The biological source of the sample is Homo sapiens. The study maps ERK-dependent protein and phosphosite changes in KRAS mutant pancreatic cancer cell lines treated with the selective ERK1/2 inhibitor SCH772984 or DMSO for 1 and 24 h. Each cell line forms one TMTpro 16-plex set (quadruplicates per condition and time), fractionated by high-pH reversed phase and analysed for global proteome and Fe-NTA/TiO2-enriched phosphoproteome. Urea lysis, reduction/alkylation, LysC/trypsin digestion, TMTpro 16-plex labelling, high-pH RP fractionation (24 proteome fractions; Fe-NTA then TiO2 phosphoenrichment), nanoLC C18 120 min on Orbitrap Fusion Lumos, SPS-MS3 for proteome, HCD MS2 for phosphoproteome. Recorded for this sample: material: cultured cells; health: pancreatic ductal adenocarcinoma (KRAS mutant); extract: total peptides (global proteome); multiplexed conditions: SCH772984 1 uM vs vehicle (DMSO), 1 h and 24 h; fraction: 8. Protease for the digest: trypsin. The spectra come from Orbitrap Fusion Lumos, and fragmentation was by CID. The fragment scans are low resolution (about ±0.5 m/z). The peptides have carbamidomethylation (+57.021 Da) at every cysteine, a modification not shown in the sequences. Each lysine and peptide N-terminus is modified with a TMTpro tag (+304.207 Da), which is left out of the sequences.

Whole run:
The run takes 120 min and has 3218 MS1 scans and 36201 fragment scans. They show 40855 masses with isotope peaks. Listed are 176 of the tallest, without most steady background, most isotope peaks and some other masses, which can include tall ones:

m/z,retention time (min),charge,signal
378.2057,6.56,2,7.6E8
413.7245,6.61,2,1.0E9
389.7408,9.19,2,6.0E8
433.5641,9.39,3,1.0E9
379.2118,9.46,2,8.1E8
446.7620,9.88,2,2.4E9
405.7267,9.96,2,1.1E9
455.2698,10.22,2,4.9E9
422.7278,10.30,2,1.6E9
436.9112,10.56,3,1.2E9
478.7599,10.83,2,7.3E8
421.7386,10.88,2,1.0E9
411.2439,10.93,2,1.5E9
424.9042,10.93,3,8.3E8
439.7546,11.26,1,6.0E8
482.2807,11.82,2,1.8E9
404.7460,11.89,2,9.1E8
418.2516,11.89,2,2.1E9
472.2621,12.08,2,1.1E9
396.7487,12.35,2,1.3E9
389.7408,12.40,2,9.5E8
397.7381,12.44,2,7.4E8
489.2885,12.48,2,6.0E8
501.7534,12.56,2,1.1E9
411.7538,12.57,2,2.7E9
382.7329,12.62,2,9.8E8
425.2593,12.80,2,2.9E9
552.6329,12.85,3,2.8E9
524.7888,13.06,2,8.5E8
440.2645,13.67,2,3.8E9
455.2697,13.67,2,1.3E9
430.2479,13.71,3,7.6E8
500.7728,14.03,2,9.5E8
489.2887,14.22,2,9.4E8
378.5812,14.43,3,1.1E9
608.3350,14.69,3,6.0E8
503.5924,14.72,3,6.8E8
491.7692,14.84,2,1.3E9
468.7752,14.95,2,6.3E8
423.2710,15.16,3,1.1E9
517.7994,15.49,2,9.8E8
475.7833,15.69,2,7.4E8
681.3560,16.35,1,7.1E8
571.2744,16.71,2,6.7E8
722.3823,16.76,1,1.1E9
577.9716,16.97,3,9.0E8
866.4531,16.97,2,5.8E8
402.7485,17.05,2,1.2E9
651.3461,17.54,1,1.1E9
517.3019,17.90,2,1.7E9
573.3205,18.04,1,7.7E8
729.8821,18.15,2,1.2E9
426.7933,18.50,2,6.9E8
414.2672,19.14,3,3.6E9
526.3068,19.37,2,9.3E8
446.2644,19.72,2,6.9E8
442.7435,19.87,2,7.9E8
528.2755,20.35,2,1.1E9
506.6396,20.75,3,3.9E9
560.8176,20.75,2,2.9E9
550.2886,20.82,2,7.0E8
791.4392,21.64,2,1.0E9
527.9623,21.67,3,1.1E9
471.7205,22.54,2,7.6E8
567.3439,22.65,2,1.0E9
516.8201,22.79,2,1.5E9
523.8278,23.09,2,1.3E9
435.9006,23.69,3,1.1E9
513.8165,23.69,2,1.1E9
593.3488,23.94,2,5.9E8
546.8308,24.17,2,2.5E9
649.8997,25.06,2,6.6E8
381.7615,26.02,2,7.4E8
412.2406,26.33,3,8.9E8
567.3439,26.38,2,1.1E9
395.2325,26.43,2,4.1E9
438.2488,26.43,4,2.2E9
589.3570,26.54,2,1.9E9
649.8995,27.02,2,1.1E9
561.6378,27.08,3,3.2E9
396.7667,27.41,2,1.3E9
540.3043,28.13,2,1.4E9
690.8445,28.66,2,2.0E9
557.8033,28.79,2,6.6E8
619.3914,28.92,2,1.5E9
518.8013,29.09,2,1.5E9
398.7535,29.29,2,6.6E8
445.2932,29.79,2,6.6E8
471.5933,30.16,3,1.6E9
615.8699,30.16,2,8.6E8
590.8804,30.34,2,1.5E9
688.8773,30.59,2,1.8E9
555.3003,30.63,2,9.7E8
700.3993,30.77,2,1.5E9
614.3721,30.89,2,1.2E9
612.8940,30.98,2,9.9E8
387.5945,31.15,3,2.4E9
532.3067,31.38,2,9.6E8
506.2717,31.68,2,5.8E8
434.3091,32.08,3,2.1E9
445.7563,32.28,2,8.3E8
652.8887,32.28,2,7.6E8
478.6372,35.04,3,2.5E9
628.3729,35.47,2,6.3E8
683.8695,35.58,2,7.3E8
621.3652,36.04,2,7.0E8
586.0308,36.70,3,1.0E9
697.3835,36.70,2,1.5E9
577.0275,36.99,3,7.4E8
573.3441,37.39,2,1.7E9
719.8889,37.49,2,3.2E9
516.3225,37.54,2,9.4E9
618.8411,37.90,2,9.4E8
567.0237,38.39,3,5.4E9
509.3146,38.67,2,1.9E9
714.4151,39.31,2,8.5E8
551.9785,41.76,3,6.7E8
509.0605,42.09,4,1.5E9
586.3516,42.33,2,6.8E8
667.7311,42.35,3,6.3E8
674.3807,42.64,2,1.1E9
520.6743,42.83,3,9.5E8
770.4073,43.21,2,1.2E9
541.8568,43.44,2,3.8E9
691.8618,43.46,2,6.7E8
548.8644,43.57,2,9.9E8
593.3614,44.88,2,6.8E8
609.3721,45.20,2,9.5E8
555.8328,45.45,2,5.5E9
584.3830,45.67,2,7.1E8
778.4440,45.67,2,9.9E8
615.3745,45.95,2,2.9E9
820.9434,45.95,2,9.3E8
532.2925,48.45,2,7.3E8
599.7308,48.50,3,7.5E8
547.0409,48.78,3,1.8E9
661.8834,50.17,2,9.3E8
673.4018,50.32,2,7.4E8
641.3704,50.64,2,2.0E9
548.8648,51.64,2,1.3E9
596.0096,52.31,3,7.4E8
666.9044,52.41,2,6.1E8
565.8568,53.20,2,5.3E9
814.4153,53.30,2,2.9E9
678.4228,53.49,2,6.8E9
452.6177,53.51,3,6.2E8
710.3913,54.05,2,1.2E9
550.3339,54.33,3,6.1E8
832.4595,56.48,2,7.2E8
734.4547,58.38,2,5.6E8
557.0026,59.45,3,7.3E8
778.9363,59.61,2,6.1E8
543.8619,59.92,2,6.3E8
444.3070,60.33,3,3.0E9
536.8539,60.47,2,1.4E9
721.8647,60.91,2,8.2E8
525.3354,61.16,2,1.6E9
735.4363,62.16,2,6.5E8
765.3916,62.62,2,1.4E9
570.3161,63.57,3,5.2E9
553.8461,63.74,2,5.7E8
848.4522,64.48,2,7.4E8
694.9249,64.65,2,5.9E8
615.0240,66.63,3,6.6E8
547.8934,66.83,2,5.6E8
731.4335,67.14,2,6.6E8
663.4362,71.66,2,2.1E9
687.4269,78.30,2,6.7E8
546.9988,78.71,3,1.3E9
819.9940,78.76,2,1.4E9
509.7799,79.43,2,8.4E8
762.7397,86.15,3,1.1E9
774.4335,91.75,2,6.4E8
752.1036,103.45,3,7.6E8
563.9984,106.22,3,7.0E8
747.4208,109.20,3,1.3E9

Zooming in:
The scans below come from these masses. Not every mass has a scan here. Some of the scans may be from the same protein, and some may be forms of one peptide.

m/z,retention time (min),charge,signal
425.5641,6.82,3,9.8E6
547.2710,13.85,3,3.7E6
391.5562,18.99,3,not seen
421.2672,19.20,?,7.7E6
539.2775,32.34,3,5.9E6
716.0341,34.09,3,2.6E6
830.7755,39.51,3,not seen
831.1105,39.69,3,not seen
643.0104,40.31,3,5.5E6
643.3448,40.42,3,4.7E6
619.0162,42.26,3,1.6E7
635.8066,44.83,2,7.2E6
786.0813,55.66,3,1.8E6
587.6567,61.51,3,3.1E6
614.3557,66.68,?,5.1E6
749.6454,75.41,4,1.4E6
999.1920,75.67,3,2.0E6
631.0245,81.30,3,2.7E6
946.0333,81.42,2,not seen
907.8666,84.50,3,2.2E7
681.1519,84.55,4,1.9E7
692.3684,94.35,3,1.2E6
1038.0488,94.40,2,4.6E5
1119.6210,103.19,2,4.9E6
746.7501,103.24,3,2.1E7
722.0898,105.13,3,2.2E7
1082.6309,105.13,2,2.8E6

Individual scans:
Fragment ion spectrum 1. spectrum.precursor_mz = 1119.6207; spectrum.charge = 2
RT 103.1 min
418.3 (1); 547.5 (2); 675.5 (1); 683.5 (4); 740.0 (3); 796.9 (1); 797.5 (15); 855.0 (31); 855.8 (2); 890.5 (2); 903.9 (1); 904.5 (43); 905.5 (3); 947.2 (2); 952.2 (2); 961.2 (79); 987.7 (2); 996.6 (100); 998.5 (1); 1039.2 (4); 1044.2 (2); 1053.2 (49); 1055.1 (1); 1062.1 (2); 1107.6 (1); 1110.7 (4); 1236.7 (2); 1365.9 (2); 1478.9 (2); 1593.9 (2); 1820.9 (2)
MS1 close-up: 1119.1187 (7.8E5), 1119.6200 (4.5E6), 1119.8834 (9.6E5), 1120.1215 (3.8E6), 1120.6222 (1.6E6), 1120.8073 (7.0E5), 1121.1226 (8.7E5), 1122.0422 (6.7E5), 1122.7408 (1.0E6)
Peak identities: 418.3 = b(1), 547.5 = b(2), 1236.7 = b(5), 1365.9 = b(6), 1478.9 = b(7), 740.0 = b(7)²⁺, 1593.9 = b(8), 797.5 = b(8)²⁺, 855.0 = b(9)²⁺, 904.5 = b(10)²⁺, 961.2 = b(11)²⁺, 996.6 = b(12)²⁺, 1053.2 = b(13)²⁺, 987.7 = b(12)-H2O²⁺, 1110.7 = precursor-H2O²⁺
Best candidate: IEQKEELDDVIALD
Probability correct: 99%
Protein: SUMO-activating enzyme subunit 2 (UBA2, Q9UBT2)

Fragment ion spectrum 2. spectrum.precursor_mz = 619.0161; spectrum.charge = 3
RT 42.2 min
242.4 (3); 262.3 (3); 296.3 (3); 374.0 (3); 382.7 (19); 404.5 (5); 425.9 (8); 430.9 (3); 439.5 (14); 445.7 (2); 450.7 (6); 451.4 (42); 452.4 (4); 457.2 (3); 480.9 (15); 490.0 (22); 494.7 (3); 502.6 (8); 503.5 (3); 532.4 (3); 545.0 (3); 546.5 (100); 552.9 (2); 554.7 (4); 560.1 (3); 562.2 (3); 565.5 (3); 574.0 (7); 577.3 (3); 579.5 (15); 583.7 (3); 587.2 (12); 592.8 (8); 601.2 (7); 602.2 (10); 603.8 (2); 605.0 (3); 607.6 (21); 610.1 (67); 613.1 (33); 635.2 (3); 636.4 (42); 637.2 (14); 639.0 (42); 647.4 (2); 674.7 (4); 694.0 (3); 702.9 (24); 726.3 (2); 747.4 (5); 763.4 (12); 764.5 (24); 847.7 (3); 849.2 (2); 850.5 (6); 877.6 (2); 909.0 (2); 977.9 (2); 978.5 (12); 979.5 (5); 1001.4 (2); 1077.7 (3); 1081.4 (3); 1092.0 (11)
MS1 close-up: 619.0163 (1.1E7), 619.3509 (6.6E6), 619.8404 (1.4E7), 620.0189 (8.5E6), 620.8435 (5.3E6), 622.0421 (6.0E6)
Peak identities: 451.4 = y(1), 579.5 = y(2), 636.4 = y(3), 764.5 = y(4), 877.6 = y(5), 439.5 = y(5)²⁺, 404.5 = b(1), 763.4 = b(4), 850.5 = b(5), 425.9 = b(5)²⁺, 978.5 = b(6), 490.0 = b(6)²⁺, 546.5 = b(7)²⁺, 610.1 = b(8)²⁺, 639.0 = b(9)²⁺, 702.9 = b(10)²⁺, 480.9 = b(6)-H2O²⁺, 382.7 = y(4)²⁺ or b(4)²⁺, 613.1 = precursor-H2O³⁺, 452.4 = y(1)+i, 637.2 = y(3)+i, 979.5 = b(6)+i
Best candidate: VCQASQLQGQK
Probability correct: 99%
Protein: A-kinase anchor protein 1, mitochondrial (AKAP1, Q92667)

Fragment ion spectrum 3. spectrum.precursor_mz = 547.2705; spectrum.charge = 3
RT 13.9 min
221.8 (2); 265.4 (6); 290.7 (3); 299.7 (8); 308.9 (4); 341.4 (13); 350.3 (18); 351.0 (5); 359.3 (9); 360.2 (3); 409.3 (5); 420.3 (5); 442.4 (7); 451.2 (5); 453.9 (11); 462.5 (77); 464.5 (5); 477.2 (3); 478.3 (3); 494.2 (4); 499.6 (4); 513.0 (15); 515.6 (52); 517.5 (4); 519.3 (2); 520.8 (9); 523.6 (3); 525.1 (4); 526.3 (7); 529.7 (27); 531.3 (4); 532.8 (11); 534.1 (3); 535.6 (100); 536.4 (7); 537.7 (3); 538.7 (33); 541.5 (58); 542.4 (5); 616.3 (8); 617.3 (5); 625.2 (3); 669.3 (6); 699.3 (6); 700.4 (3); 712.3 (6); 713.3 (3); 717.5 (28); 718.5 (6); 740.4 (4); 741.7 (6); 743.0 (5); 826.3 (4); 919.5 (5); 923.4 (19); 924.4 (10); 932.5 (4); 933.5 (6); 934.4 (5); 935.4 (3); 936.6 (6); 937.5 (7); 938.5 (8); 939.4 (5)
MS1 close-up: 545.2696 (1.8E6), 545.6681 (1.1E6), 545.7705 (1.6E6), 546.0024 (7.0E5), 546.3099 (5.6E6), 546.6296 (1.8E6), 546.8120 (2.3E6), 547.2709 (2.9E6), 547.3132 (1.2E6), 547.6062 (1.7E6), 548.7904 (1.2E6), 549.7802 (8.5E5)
Peak identities: 409.3 = y(3), 538.7 = y(4), 625.2 = y(5), 712.3 = y(6), 826.3 = y(7), 923.4 = y(8), 462.5 = y(8)²⁺, 513.0 = y(9)²⁺, 442.4 = b(1), 717.5 = b(4), 359.3 = b(4)²⁺, 299.7 = b(3)-H2O²⁺, 350.3 = b(4)-H2O²⁺, 541.5 = precursor-H2O³⁺, 713.3 = y(6)+i, 718.5 = b(4)+i, 924.4 = y(8)+i
Best candidate: HSSTPNSSEFSR
Probability correct: 99%
Protein: Protein SREK1IP1 (SREK1IP1, Q8N9Q2)

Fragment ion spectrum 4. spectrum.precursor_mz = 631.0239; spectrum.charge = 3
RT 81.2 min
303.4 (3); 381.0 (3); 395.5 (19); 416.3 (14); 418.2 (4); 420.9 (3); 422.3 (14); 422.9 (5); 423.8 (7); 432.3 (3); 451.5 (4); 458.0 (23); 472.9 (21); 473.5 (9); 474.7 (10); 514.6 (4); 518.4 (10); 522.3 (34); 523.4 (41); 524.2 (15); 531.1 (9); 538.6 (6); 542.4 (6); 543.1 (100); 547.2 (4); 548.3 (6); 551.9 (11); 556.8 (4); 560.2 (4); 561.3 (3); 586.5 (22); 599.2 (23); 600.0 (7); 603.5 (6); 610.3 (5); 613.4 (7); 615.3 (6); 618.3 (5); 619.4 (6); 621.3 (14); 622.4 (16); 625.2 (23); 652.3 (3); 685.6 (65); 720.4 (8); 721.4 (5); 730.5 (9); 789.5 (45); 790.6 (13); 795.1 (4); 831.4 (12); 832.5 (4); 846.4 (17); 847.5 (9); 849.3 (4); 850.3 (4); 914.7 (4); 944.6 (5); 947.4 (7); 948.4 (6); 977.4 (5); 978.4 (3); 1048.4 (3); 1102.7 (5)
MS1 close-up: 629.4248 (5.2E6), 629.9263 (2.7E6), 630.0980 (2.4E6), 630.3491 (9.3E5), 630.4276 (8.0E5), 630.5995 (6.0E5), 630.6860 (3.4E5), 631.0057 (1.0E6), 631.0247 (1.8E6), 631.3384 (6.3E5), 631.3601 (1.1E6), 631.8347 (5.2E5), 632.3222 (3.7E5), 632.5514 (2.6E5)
Peak identities: 522.3 = y(4), 621.3 = y(5), 789.5 = y(7), 395.5 = y(7)²⁺, 846.4 = y(8), 423.8 = y(8)²⁺, 947.4 = y(9), 474.7 = y(9)²⁺, 531.1 = y(10)²⁺, 418.2 = b(1), 831.4 = b(5), 416.3 = b(5)²⁺, 944.6 = b(6), 472.9 = b(6)²⁺, 523.4 = b(7)²⁺, 1102.7 = b(8), 551.9 = b(8)²⁺, 685.6 = b(11)²⁺, 543.1 = b(8)-H2O²⁺, 625.2 = precursor-H2O³⁺, 790.6 = y(7)+i, 832.5 = b(5)+i, 847.5 = y(8)+i, 948.4 = y(9)+i
Best candidate: LENVAITGPAVPYSR
Probability correct: 99%
Protein: Isoform 4 of E3 ubiquitin-protein ligase NEDD4 (NEDD4, P46934-4) (or a close relative)

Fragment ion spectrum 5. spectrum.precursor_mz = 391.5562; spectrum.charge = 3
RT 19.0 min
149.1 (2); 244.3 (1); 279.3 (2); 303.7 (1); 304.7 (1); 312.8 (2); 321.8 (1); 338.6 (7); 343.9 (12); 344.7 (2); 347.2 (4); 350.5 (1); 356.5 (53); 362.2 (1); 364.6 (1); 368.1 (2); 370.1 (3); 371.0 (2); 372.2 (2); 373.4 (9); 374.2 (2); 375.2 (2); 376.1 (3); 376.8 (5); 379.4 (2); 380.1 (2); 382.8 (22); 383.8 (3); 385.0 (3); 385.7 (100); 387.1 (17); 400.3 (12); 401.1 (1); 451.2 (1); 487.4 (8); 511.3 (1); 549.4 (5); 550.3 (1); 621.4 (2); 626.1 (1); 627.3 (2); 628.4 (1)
Peak identities: 400.3 = y(4), 487.4 = y(5), 312.8 = y(6)²⁺, 549.4 = b(2), 343.9 = b(3)²⁺, 387.1 = b(4)²⁺, 385.7 = precursor-H2O³⁺, 550.3 = b(2)+i
Best candidate: LMHSPAGR
Probability correct: 75%
Lower-ranked matches: something else 25%
Protein: Regulator of G-protein signaling 19 (RGS19, P49795), if the peptide is right

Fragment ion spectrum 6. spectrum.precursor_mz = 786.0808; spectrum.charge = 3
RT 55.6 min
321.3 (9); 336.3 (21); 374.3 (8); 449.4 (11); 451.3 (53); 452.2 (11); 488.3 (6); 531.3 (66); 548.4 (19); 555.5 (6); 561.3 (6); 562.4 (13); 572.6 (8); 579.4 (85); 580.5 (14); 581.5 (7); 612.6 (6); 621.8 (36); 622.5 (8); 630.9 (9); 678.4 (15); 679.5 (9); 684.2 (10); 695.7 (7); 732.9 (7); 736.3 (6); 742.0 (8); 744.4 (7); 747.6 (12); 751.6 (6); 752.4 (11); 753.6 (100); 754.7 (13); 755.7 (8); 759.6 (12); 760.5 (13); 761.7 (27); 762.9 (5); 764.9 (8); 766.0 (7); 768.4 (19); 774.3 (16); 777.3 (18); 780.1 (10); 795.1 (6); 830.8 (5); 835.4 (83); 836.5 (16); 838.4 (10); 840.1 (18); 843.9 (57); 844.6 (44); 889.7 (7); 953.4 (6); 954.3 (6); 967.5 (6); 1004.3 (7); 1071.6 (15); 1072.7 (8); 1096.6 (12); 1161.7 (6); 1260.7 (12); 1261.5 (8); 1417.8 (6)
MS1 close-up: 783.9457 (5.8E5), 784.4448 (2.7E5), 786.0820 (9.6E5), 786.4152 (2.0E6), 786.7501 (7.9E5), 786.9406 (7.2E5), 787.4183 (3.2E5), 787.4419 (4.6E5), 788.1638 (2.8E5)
Peak identities: 451.3 = y(1), 579.4 = y(2), 678.4 = y(3), 838.4 = y(4), 967.5 = y(5), 1096.6 = y(6), 761.7 = y(11)²⁺, 736.3 = b(4), 835.4 = b(5), 531.3 = b(8)²⁺, 1161.7 = b(9), 1260.7 = b(10), 630.9 = b(10)²⁺, 695.7 = b(11)²⁺, 840.1 = b(13)²⁺, 889.7 = b(14)²⁺, 561.3 = y(2)-H2O, 562.4 = y(2)-NH3, 752.4 = y(11)-H2O²⁺, 572.6 = b(9)-H2O²⁺, 621.8 = b(10)-H2O²⁺, 780.1 = precursor-H2O³⁺, 452.2 = y(1)+i, 580.5 = y(2)+i, 836.5 = b(5)+i, 1261.5 = b(10)+i
Best candidate: QSTDVPAGTVEECVQK
Probability correct: 99%
Protein: DnaJ homolog subfamily C member 24 (DNAJC24, Q6P3W2)

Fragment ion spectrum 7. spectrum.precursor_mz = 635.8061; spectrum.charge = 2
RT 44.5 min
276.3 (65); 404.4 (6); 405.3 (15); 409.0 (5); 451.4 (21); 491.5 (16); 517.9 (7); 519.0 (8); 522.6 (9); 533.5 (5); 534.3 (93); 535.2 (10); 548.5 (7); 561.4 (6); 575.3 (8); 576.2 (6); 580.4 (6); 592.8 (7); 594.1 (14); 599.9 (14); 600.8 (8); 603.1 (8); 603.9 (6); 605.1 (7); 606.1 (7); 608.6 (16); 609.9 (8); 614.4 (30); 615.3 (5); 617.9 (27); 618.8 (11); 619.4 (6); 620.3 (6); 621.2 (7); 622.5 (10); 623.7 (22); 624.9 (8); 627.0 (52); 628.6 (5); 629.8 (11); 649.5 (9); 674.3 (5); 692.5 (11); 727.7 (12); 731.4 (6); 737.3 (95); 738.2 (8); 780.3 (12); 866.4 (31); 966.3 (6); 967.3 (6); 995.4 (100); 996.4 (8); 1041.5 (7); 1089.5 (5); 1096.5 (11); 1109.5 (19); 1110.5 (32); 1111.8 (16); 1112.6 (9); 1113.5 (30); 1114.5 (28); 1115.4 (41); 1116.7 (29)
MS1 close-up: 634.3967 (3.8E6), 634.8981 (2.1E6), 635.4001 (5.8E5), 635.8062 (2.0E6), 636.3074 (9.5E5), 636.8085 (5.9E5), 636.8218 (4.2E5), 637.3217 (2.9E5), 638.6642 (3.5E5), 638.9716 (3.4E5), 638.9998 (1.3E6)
Peak identities: 276.3 = y(2), 405.3 = y(3), 534.3 = y(4), 649.5 = y(5), 780.3 = y(6), 491.5 = b(1), 622.5 = b(2), 737.3 = b(3), 866.4 = b(4), 995.4 = b(5), 1096.5 = b(6), 627.0 = precursor-H2O²⁺, 535.2 = y(4)+i, 738.2 = b(3)+i, 996.4 = b(5)+i
Best candidate: WMDEETR
Probability correct: 99%
Protein: Endothelin-converting enzyme 1 (ECE1, P42892)

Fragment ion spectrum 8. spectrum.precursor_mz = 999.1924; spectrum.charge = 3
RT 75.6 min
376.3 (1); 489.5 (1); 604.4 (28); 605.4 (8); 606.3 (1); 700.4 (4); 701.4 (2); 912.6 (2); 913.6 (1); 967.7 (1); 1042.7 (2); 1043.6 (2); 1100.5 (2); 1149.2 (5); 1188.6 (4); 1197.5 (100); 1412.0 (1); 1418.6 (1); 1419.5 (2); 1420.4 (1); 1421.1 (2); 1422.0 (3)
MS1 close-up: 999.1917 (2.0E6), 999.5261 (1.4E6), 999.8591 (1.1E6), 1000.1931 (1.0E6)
Peak identities: 700.4 = y(6), 376.3 = b(1), 604.4 = b(3), 912.6 = b(6), 1197.5 = b(16)²⁺, 605.4 = b(3)+i, 913.6 = b(6)+i
Best candidate: ALDPPNPNCYVCASKPEVTVR
Probability correct: 90%
Protein: SUMO-activating enzyme subunit 2 (UBA2, Q9UBT2)

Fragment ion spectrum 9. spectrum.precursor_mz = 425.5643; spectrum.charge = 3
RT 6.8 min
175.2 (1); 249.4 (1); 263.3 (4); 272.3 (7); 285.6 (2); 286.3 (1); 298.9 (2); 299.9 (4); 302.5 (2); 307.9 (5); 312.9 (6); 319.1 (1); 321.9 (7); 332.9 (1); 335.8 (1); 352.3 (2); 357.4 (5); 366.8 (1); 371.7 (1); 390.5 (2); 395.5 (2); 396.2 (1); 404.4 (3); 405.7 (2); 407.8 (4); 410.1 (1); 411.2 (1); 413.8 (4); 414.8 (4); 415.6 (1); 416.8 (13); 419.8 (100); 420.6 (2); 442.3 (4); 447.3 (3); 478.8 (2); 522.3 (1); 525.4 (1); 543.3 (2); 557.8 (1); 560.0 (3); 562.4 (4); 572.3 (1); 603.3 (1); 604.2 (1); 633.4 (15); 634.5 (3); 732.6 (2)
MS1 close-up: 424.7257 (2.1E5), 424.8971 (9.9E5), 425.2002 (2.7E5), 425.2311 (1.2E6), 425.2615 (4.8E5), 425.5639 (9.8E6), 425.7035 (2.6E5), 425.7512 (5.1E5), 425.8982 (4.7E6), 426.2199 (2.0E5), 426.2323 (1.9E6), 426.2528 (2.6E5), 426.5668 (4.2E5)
Peak identities: 447.3 = y(4), 562.4 = y(5), 633.4 = y(6), 416.8 = y(8)²⁺, 442.3 = b(1), 272.3 = b(2)²⁺, 321.9 = b(3)²⁺, 357.4 = b(4)²⁺, 419.8 = precursor-H2O³⁺, 634.5 = y(6)+i
Best candidate: HTVADQSGR
Probability correct: 99%
Protein: Uncharacterized protein KIAA1671 (KIAA1671, Q9BY89)

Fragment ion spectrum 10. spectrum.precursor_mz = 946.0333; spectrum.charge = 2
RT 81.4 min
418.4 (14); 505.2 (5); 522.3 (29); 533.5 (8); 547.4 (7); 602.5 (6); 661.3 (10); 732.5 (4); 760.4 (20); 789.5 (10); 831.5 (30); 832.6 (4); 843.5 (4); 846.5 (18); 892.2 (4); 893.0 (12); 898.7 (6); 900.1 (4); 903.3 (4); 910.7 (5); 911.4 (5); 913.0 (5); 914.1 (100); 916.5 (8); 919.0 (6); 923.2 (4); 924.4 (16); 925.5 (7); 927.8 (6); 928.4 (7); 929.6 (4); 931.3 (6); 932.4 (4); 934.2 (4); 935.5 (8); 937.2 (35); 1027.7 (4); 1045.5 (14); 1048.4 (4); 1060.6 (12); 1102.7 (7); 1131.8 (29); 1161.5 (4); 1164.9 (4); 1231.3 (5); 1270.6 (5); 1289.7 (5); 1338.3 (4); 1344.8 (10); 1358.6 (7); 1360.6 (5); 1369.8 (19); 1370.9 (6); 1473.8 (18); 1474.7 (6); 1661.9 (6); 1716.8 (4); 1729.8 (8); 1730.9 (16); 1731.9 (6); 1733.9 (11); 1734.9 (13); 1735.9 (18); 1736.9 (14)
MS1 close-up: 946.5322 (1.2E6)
Same neutral mass as scan 4, at another charge and at about the same time. The peaks in common include scan 4's b(1), b(5), b(8), y(4), y(7) and y(8).
Peak identities: 522.3 = y(4), 789.5 = y(7), 846.5 = y(8), 1060.6 = y(10), 1131.8 = y(11), 1344.8 = y(13), 1473.8 = y(14), 418.4 = b(1), 547.4 = b(2), 661.3 = b(3), 760.4 = b(4), 831.5 = b(5), 1045.5 = b(7), 1102.7 = b(8), 1270.6 = b(10), 1369.8 = b(11), 505.2 = y(4)-NH3, 1027.7 = b(7)-H2O, 732.5 = a(4), 937.2 = precursor-H2O²⁺, 832.6 = b(5)+i, 1370.9 = b(11)+i, 1474.7 = y(14)+i
Best candidate: LENVAITGPAVPYSR
Probability correct: 99%
Protein: Isoform 4 of E3 ubiquitin-protein ligase NEDD4 (NEDD4, P46934-4) (or a close relative)

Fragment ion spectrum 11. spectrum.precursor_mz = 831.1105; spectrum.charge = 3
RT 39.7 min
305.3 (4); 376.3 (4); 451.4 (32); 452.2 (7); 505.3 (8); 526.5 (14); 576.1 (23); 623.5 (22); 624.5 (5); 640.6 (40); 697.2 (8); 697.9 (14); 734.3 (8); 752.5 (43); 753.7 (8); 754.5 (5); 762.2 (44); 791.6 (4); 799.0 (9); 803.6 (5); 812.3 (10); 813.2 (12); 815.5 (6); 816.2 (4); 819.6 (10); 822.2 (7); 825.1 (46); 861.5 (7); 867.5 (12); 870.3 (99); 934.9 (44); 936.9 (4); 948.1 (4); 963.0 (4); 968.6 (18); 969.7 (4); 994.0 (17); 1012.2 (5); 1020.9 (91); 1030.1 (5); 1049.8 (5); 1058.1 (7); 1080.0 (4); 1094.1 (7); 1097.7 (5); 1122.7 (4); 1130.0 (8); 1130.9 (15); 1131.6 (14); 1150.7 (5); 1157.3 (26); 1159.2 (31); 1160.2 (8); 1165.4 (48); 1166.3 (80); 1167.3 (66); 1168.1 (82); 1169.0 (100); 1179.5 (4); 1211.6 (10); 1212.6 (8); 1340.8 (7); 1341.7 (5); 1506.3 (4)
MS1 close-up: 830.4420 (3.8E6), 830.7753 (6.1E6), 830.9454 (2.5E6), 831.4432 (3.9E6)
Peak identities: 451.4 = y(1), 623.5 = y(3), 752.5 = y(4), 867.5 = y(5), 968.6 = y(6), 1097.7 = y(7), 1211.6 = y(8), 1340.8 = y(9), 994.0 = y(12)²⁺, 1058.1 = y(13)²⁺, 376.3 = b(1), 505.3 = b(2), 526.5 = b(4)²⁺, 1150.7 = b(5), 576.1 = b(5)²⁺, 640.6 = b(6)²⁺, 697.9 = b(7)²⁺, 762.2 = b(8)²⁺, 812.3 = b(9)²⁺, 870.3 = b(10)²⁺, 934.9 = b(11)²⁺, 963.0 = b(12)²⁺, 1020.9 = b(13)²⁺, 803.6 = b(9)-H2O²⁺, 825.1 = precursor-H2O³⁺, 452.2 = y(1)+i, 624.5 = y(3)+i, 753.7 = y(4)+i, 969.7 = y(6)+i, 1212.6 = y(8)+i, 1341.7 = y(9)+i
Best candidate: AENKVENETDEGDK via the M+1 peak
Probability correct: 90%
Lower-ranked matches: AENKVEN[+0.9840]ETDEGDK 5%
Protein: SWI/SNF complex subunit SMARCC1 (SMARCC1, Q92922)

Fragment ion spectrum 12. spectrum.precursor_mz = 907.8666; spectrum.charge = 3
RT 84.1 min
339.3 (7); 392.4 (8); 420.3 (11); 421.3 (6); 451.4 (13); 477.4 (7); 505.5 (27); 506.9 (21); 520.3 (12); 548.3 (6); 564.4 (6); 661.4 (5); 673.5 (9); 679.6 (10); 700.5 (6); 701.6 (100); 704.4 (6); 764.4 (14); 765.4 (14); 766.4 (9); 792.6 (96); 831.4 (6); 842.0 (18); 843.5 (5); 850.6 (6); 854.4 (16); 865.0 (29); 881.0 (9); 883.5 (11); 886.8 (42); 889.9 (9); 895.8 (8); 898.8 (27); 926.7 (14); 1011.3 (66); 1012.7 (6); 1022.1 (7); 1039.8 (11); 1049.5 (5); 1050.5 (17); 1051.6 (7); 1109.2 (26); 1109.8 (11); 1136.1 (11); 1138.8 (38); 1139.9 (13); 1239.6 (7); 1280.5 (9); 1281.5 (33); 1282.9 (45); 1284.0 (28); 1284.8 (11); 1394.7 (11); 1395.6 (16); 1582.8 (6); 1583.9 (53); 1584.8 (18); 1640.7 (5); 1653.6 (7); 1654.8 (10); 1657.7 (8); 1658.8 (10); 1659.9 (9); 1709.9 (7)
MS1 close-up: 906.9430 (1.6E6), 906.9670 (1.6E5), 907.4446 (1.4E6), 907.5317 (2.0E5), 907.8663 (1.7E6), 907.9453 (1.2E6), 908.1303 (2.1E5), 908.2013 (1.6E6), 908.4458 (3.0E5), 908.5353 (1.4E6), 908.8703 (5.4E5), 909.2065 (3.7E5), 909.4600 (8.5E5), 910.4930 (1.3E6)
Peak identities: 451.4 = y(1), 1012.7 = y(3), 506.9 = y(3)²⁺, 564.4 = y(4)²⁺, 679.6 = y(6)²⁺, 1583.9 = y(8), 792.6 = y(8)²⁺, 842.0 = y(9)²⁺, 898.8 = y(10)²⁺, 1011.3 = y(12)²⁺, 1109.2 = y(14)²⁺, 392.4 = b(1), 505.5 = b(2), 701.6 = b(4), 926.7 = b(6), 1039.8 = b(7), 1138.8 = b(8), 1136.1 = b(15)²⁺, 477.4 = a(2), 1139.9 = b(8)+i, 1584.8 = y(8)+i
Best candidate: SLPVPQLVPETEDEKK
Probability correct: 99%
Protein: Cytosolic acyl coenzyme A thioester hydrolase (ACOT7, O00154)

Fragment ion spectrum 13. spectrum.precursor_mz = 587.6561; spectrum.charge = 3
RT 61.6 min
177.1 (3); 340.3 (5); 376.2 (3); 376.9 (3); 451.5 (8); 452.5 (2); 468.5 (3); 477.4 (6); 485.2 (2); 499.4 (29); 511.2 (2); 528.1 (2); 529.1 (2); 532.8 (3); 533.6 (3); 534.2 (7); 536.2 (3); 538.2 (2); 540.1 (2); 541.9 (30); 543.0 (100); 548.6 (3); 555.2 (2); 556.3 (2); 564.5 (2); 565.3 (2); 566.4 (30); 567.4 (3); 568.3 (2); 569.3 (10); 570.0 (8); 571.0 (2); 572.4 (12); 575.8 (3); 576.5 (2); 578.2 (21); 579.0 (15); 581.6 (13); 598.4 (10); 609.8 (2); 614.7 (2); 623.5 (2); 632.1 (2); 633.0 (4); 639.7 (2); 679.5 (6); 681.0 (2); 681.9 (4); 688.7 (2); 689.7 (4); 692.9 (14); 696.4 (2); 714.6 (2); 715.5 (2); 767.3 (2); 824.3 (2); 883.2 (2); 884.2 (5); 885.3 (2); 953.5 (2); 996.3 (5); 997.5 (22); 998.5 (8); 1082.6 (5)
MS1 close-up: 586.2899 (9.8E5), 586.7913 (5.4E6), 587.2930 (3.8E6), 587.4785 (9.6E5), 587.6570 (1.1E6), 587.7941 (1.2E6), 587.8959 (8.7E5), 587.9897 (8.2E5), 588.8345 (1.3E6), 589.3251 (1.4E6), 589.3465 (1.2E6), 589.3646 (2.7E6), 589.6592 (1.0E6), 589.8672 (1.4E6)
Peak identities: none made
Best candidate: unidentified

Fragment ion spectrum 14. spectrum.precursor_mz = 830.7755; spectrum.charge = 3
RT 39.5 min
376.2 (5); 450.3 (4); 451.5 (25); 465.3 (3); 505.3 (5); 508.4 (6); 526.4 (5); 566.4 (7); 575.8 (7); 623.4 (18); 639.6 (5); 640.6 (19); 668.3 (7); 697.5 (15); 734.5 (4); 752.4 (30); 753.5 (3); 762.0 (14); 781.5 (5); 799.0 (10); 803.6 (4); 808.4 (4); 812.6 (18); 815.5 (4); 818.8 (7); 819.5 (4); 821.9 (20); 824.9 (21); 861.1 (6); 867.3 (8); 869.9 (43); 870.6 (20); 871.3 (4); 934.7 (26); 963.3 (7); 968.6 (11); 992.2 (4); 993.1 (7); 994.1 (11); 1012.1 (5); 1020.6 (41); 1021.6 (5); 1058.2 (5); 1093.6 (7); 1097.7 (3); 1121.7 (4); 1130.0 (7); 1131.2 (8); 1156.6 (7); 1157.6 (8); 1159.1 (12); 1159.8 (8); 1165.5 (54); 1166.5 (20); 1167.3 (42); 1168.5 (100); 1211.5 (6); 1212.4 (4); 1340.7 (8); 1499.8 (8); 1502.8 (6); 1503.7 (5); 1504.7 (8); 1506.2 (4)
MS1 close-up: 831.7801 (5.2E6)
Peak identities: 451.5 = y(1), 566.4 = y(2), 623.4 = y(3), 752.4 = y(4), 867.3 = y(5), 968.6 = y(6), 1097.7 = y(7), 1211.5 = y(8), 1340.7 = y(9), 1058.2 = y(13)²⁺, 376.2 = b(1), 505.3 = b(2), 526.4 = b(4)²⁺, 640.6 = b(6)²⁺, 697.5 = b(7)²⁺, 762.0 = b(8)²⁺, 812.6 = b(9)²⁺, 869.9 = b(10)²⁺, 934.7 = b(11)²⁺, 963.3 = b(12)²⁺, 1020.6 = b(13)²⁺, 824.9 = precursor-H2O³⁺, 753.5 = y(4)+i, 1212.4 = y(8)+i
Best candidate: AENKVENETDEGDK
Probability correct: 99%
Protein: SWI/SNF complex subunit SMARCC1 (SMARCC1, Q92922)

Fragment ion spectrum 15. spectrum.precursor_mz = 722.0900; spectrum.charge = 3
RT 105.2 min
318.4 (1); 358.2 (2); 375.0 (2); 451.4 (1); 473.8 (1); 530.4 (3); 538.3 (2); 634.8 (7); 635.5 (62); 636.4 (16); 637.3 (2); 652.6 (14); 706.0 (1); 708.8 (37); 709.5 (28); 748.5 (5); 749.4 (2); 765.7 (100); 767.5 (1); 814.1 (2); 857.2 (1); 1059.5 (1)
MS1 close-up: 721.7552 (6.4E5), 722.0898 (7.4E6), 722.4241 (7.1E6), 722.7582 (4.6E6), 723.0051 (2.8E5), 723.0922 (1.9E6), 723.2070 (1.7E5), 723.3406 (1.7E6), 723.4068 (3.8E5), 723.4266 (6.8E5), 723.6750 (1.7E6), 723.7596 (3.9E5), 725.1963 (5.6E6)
Peak identities: 538.3 = y(2), 635.5 = y(3), 748.5 = y(4), 530.4 = b(7)²⁺, 652.6 = b(9)²⁺, 708.8 = b(10)²⁺, 765.7 = b(11)²⁺, 636.4 = y(3)+i, 749.4 = y(4)+i
Best candidate: CATPVIIDEILPSK
Probability correct: 90%
Protein: Targeting protein for Xklp2 (TPX2, Q9ULW0)

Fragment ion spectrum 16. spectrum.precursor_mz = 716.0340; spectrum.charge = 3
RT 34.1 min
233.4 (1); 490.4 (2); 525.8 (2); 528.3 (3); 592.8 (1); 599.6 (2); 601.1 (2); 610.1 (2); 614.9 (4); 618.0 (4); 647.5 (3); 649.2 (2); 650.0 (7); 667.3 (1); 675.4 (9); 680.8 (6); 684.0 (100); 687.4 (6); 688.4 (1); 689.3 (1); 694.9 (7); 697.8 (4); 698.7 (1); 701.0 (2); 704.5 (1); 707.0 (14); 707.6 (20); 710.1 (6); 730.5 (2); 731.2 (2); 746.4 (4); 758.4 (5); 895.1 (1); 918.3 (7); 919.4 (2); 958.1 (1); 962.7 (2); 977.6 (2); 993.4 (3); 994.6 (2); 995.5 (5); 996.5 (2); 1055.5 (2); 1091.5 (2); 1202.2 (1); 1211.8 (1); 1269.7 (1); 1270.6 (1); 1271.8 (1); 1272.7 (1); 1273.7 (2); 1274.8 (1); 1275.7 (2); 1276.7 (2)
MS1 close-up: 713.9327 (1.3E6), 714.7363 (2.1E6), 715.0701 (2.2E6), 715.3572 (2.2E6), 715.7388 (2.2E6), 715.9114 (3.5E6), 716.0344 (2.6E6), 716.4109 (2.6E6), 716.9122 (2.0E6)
Peak identities: 687.4 = y(7), 758.4 = y(8), 918.3 = y(9), 1055.5 = y(10), 528.3 = y(10)²⁺, 647.5 = b(4), 746.4 = b(5), 614.9 = b(9)²⁺, 694.9 = b(10)²⁺, 730.5 = b(11)²⁺, 710.1 = precursor-H2O³⁺, 688.4 = y(7)+i, 919.4 = y(9)+i
Best candidate: ATVAVSEEHCAPGATSVR
Probability correct: 90%
Protein: Uncharacterized protein KIAA1671 (KIAA1671, Q9BY89)

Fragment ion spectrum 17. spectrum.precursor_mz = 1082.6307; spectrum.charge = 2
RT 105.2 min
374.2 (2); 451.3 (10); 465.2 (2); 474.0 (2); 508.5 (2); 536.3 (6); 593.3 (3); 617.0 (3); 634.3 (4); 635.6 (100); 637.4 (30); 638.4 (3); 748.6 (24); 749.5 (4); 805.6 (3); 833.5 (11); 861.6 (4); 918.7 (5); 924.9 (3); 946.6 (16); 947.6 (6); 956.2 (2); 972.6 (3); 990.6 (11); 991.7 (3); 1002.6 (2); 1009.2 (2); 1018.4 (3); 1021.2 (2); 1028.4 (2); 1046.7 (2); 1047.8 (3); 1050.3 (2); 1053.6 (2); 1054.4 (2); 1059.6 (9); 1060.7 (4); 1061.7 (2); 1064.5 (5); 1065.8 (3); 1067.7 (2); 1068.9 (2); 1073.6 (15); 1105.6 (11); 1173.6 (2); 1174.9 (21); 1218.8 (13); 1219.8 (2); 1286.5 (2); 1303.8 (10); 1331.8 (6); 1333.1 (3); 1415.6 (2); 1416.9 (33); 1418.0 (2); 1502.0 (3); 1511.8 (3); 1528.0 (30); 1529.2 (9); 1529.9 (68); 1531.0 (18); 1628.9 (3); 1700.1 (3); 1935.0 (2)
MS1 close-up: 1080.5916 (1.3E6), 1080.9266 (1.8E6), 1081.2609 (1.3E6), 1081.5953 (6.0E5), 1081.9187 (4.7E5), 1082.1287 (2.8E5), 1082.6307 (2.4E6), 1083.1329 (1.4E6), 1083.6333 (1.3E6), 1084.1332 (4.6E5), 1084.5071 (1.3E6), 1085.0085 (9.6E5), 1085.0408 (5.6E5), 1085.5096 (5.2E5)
Peak identities: 451.3 = y(1), 635.6 = y(3), 748.6 = y(4), 861.6 = y(5), 990.6 = y(6), 1105.6 = y(7), 1218.8 = y(8), 1331.8 = y(9), 1528.0 = y(11), 1628.9 = y(12), 1700.1 = y(13), 465.2 = b(1), 536.3 = b(2), 637.4 = b(3), 833.5 = b(5), 946.6 = b(6), 1059.6 = b(7), 1174.9 = b(8), 1303.8 = b(9), 1416.9 = b(10), 1529.9 = b(11), 972.6 = y(6)-H2O, 1511.8 = b(11)-H2O, 805.6 = a(5), 1073.6 = precursor-H2O²⁺, 638.4 = b(3)+i, 749.5 = y(4)+i, 947.6 = b(6)+i, 991.7 = y(6)+i, 1060.7 = b(7)+i, 1219.8 = y(8)+i, 1418.0 = b(10)+i, 1531.0 = b(11)+i
Best candidate: CATPVIIDEILPSK
Probability correct: 99%
Protein: Targeting protein for Xklp2 (TPX2, Q9ULW0)

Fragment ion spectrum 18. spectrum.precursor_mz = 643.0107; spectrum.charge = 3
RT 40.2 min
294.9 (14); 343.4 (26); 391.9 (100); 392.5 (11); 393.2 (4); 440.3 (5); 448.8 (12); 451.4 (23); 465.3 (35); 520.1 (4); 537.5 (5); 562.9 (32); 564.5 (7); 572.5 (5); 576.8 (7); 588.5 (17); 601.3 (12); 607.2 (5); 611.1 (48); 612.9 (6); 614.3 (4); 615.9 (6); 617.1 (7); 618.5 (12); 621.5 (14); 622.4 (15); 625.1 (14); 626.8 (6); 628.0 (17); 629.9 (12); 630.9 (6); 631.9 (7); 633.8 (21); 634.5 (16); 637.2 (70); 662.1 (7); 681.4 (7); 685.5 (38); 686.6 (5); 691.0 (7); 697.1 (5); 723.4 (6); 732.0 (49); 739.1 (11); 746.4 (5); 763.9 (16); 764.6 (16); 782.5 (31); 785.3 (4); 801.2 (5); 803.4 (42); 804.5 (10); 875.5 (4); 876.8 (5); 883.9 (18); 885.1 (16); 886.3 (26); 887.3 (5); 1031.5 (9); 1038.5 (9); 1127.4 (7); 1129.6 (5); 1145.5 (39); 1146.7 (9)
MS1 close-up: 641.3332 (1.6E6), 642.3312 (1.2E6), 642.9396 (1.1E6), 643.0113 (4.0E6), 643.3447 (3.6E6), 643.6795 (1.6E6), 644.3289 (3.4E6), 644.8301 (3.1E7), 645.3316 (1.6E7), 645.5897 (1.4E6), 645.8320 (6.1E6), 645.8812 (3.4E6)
Peak identities: 451.4 = y(1), 588.5 = y(2), 294.9 = y(2)²⁺, 685.5 = y(3), 782.5 = y(4), 391.9 = y(4)²⁺, 448.8 = y(5)²⁺, 562.9 = y(7)²⁺, 732.0 = y(11)²⁺, 465.3 = b(1), 803.4 = b(5), 1031.5 = b(7), 1145.5 = b(8), 739.1 = b(11)²⁺, 612.9 = b(9)-H2O²⁺, 343.4 = y(3)²⁺ or y(6)³⁺, 637.2 = precursor-H2O³⁺, 686.6 = y(3)+i, 804.5 = b(5)+i
Best candidate: CPPGSPMNPPHK
Probability correct: 99%
Protein: Endothelin-converting enzyme 1 (ECE1, P42892)

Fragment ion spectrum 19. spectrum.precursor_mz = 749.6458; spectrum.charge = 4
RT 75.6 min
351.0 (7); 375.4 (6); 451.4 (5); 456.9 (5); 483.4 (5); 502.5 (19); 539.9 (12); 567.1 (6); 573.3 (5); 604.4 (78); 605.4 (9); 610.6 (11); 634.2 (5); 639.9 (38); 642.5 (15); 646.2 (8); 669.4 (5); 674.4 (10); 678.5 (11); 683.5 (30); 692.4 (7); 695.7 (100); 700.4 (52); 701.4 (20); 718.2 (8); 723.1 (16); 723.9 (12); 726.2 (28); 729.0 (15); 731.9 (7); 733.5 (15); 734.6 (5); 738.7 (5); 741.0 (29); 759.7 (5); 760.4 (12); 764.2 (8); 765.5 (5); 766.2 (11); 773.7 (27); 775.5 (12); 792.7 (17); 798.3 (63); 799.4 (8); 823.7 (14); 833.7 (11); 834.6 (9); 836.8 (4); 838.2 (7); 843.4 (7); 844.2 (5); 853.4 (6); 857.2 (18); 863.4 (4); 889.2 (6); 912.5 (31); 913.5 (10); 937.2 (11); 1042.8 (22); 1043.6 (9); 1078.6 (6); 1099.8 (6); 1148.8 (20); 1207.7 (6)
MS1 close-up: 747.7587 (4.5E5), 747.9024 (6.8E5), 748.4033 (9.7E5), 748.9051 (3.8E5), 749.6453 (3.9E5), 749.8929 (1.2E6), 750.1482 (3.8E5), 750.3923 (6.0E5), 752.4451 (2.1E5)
The same neutral mass as scan 8, in a different charge state and at about the same time. Recurring here: that scan's b(3), b(6) and y(6).
Peak identities: 375.4 = y(3), 700.4 = y(6), 567.1 = y(7)²⁺, 610.6 = y(8)²⁺, 726.2 = y(10)²⁺, 775.5 = y(11)²⁺, 857.2 = y(12)²⁺, 937.2 = y(13)²⁺, 1042.8 = y(15)²⁺, 695.7 = y(15)³⁺, 1099.8 = y(16)²⁺, 733.5 = y(16)³⁺, 798.3 = y(18)³⁺, 604.4 = b(3), 912.5 = b(6), 642.5 = b(9)²⁺, 773.7 = b(11)²⁺, 853.4 = b(12)²⁺, 889.2 = b(13)²⁺, 1148.8 = b(15)²⁺, 683.5 = b(4)-H2O or y(6)-NH3, 605.4 = b(3)+i, 913.5 = b(6)+i
Best candidate: ALDPPNPNCYVCASKPEVTVR
Probability correct: 99%
Protein: SUMO-activating enzyme subunit 2 (UBA2, Q9UBT2)

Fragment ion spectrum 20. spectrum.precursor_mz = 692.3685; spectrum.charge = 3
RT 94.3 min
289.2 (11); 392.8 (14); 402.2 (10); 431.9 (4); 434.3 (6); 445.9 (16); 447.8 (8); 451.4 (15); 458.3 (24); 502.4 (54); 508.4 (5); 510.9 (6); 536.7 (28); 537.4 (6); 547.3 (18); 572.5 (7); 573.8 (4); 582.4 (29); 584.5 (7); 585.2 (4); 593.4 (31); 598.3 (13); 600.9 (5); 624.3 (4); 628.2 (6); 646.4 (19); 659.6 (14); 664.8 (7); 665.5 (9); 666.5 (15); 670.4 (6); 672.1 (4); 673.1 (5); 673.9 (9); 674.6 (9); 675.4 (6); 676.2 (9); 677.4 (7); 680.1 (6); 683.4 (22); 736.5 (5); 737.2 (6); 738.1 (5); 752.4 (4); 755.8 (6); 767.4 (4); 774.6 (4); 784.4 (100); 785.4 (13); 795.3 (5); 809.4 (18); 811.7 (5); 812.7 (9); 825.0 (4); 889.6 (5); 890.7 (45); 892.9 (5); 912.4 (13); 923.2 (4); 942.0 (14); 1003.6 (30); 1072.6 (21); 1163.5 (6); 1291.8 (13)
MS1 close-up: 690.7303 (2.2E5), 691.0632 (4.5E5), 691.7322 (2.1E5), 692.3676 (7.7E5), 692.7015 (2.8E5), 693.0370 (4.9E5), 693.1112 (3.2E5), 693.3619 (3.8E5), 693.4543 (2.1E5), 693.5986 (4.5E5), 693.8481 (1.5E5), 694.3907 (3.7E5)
Peak identities: 458.3 = y(4), 572.5 = y(5), 784.4 = y(7), 392.8 = y(7)²⁺, 912.4 = y(8), 1072.6 = y(9), 536.7 = y(9)²⁺, 593.4 = y(10)²⁺, 434.3 = b(1), 547.3 = b(2), 890.7 = b(5), 445.9 = b(5)²⁺, 1003.6 = b(6), 502.4 = b(6)²⁺, 1163.5 = b(7), 582.4 = b(7)²⁺, 1291.8 = b(8), 646.4 = b(8)²⁺, 752.4 = b(10)²⁺, 809.4 = b(11)²⁺, 670.4 = y(6)-NH3, 942.0 = b(14)-H2O²⁺, 666.5 = a(3), 785.4 = y(7)+i
Best candidate: ELFPVLCQPDNPSVR
Probability correct: 99%
Protein: ATP-dependent RNA helicase DHX8 (DHX8, Q14562)

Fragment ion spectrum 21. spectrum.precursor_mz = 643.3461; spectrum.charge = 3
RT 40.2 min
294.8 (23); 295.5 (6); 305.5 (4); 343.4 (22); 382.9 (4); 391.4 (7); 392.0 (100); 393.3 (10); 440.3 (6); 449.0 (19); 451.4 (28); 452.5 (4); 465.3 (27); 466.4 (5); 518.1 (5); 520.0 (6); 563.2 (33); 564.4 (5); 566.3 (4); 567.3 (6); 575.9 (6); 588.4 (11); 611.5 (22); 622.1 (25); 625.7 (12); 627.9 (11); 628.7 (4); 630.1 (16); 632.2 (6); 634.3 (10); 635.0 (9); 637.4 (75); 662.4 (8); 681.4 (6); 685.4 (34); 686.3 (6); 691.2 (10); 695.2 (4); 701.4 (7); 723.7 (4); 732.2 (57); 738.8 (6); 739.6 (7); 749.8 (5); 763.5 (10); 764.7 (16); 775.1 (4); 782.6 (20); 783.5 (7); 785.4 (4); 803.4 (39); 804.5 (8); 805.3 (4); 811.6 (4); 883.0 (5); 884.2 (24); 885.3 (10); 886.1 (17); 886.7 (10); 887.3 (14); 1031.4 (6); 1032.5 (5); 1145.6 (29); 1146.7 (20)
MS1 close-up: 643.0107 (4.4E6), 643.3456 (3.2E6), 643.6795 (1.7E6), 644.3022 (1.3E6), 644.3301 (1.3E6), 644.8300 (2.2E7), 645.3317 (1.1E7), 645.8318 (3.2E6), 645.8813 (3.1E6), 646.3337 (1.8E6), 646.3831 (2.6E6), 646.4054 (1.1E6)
Peak identities: 451.4 = y(1), 588.4 = y(2), 294.8 = y(2)²⁺, 685.4 = y(3), 782.6 = y(4), 392.0 = y(4)²⁺, 449.0 = y(5)²⁺, 563.2 = y(7)²⁺, 732.2 = y(11)²⁺, 465.3 = b(1), 803.4 = b(5), 1031.4 = b(7), 1145.6 = b(8), 622.1 = b(9)²⁺, 785.4 = b(5)-H2O, 343.4 = y(3)²⁺ or y(6)³⁺, 637.4 = precursor-H2O³⁺, 452.5 = y(1)+i, 466.4 = b(1)+i, 686.3 = y(3)+i, 783.5 = y(4)+i, 804.5 = b(5)+i, 1146.7 = b(8)+i
Best candidate: CPPGSPMNPPHK via the M+1 peak
Probability correct: 99%
Protein: Endothelin-converting enzyme 1 (ECE1, P42892)

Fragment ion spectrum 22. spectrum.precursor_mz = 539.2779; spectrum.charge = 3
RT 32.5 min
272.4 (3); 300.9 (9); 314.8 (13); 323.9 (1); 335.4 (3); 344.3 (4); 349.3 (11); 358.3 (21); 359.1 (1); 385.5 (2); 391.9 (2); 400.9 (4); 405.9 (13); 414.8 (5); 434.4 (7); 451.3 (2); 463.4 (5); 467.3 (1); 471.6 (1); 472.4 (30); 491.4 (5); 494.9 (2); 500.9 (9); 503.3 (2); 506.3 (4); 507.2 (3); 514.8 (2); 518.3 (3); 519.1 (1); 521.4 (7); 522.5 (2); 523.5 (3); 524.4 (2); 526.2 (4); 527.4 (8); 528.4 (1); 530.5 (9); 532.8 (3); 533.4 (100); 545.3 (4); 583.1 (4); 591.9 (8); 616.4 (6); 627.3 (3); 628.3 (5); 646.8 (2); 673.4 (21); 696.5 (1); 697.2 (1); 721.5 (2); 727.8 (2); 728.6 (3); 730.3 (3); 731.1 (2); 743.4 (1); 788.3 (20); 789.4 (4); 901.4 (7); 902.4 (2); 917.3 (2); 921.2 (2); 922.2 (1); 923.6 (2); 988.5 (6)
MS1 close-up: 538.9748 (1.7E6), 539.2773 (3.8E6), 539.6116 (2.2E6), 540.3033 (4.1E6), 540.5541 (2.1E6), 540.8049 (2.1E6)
Peak identities: 272.4 = y(2), 545.3 = y(4), 673.4 = y(6), 788.3 = y(7), 901.4 = y(8), 988.5 = y(9), 591.9 = y(11)²⁺, 434.4 = b(1), 491.4 = b(2), 628.3 = b(3), 314.8 = b(3)²⁺, 358.3 = b(4)²⁺, 414.8 = b(5)²⁺, 472.4 = b(6)²⁺, 500.9 = b(7)²⁺, 721.5 = b(11)²⁺, 349.3 = b(4)-H2O²⁺, 405.9 = b(5)-H2O²⁺, 533.4 = precursor-H2O³⁺, 789.4 = y(7)+i, 902.4 = y(8)+i
Best candidate: EGHSLDGACIPR
Probability correct: 99%
Protein: Uncharacterized protein KIAA1671 (KIAA1671, Q9BY89)

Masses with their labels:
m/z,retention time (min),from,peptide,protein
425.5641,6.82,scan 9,HTVADQSGR,KIAA1671
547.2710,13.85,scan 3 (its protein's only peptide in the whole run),HSSTPNSSEFSR,SREK1IP1 (rests on one peptide)
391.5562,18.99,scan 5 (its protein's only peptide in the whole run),LMHSPAGR (uncertain),"RGS19, if the peptide is right (rests on one peptide)"
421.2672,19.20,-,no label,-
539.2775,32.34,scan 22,EGHSLDGACIPR,KIAA1671
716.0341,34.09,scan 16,ATVAVSEEHCAPGATSVR,KIAA1671
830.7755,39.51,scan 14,AENKVENETDEGDK,SMARCC1
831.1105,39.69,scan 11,AENKVENETDEGDK via the M+1 peak,SMARCC1
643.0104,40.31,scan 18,CPPGSPMNPPHK,ECE1
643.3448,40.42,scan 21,CPPGSPMNPPHK via the M+1 peak,ECE1
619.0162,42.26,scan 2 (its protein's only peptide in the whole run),VCQASQLQGQK,AKAP1 (rests on one peptide)
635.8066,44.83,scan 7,WMDEETR,ECE1
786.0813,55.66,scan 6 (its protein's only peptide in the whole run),QSTDVPAGTVEECVQK,DNAJC24 (rests on one peptide)
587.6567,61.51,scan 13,no label,-
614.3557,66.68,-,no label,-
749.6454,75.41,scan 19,ALDPPNPNCYVCASKPEVTVR,UBA2
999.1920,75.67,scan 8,ALDPPNPNCYVCASKPEVTVR,UBA2
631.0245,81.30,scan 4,LENVAITGPAVPYSR,NEDD4 (or a close relative)
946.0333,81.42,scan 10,LENVAITGPAVPYSR,NEDD4 (or a close relative)
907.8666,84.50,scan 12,SLPVPQLVPETEDEKK,ACOT7
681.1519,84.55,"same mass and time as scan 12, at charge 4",SLPVPQLVPETEDEKK,ACOT7
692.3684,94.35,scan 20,ELFPVLCQPDNPSVR,DHX8
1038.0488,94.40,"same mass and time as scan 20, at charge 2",ELFPVLCQPDNPSVR,DHX8
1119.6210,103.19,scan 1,IEQKEELDDVIALD,UBA2
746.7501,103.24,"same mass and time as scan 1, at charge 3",IEQKEELDDVIALD,UBA2
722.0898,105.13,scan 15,CATPVIIDEILPSK,TPX2
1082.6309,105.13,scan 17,CATPVIIDEILPSK,TPX2

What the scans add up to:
- Scans 1, 8 and 19: 2 peptides of SUMO-activating enzyme subunit 2 (UBA2, Q9UBT2). These scans cover residues 433-453 and 627-640 of its 640 residues.
- Scans 7, 18 and 21: 2 peptides of Endothelin-converting enzyme 1 (ECE1, P42892). These scans cover residues 484-490 and 755-766 of its 770 residues.
- Scans 9, 16 and 22: 3 peptides of Uncharacterized protein KIAA1671 (KIAA1671, Q9BY89). These scans cover residues 546-557, 622-630 and 833-850 of its 1806 residues.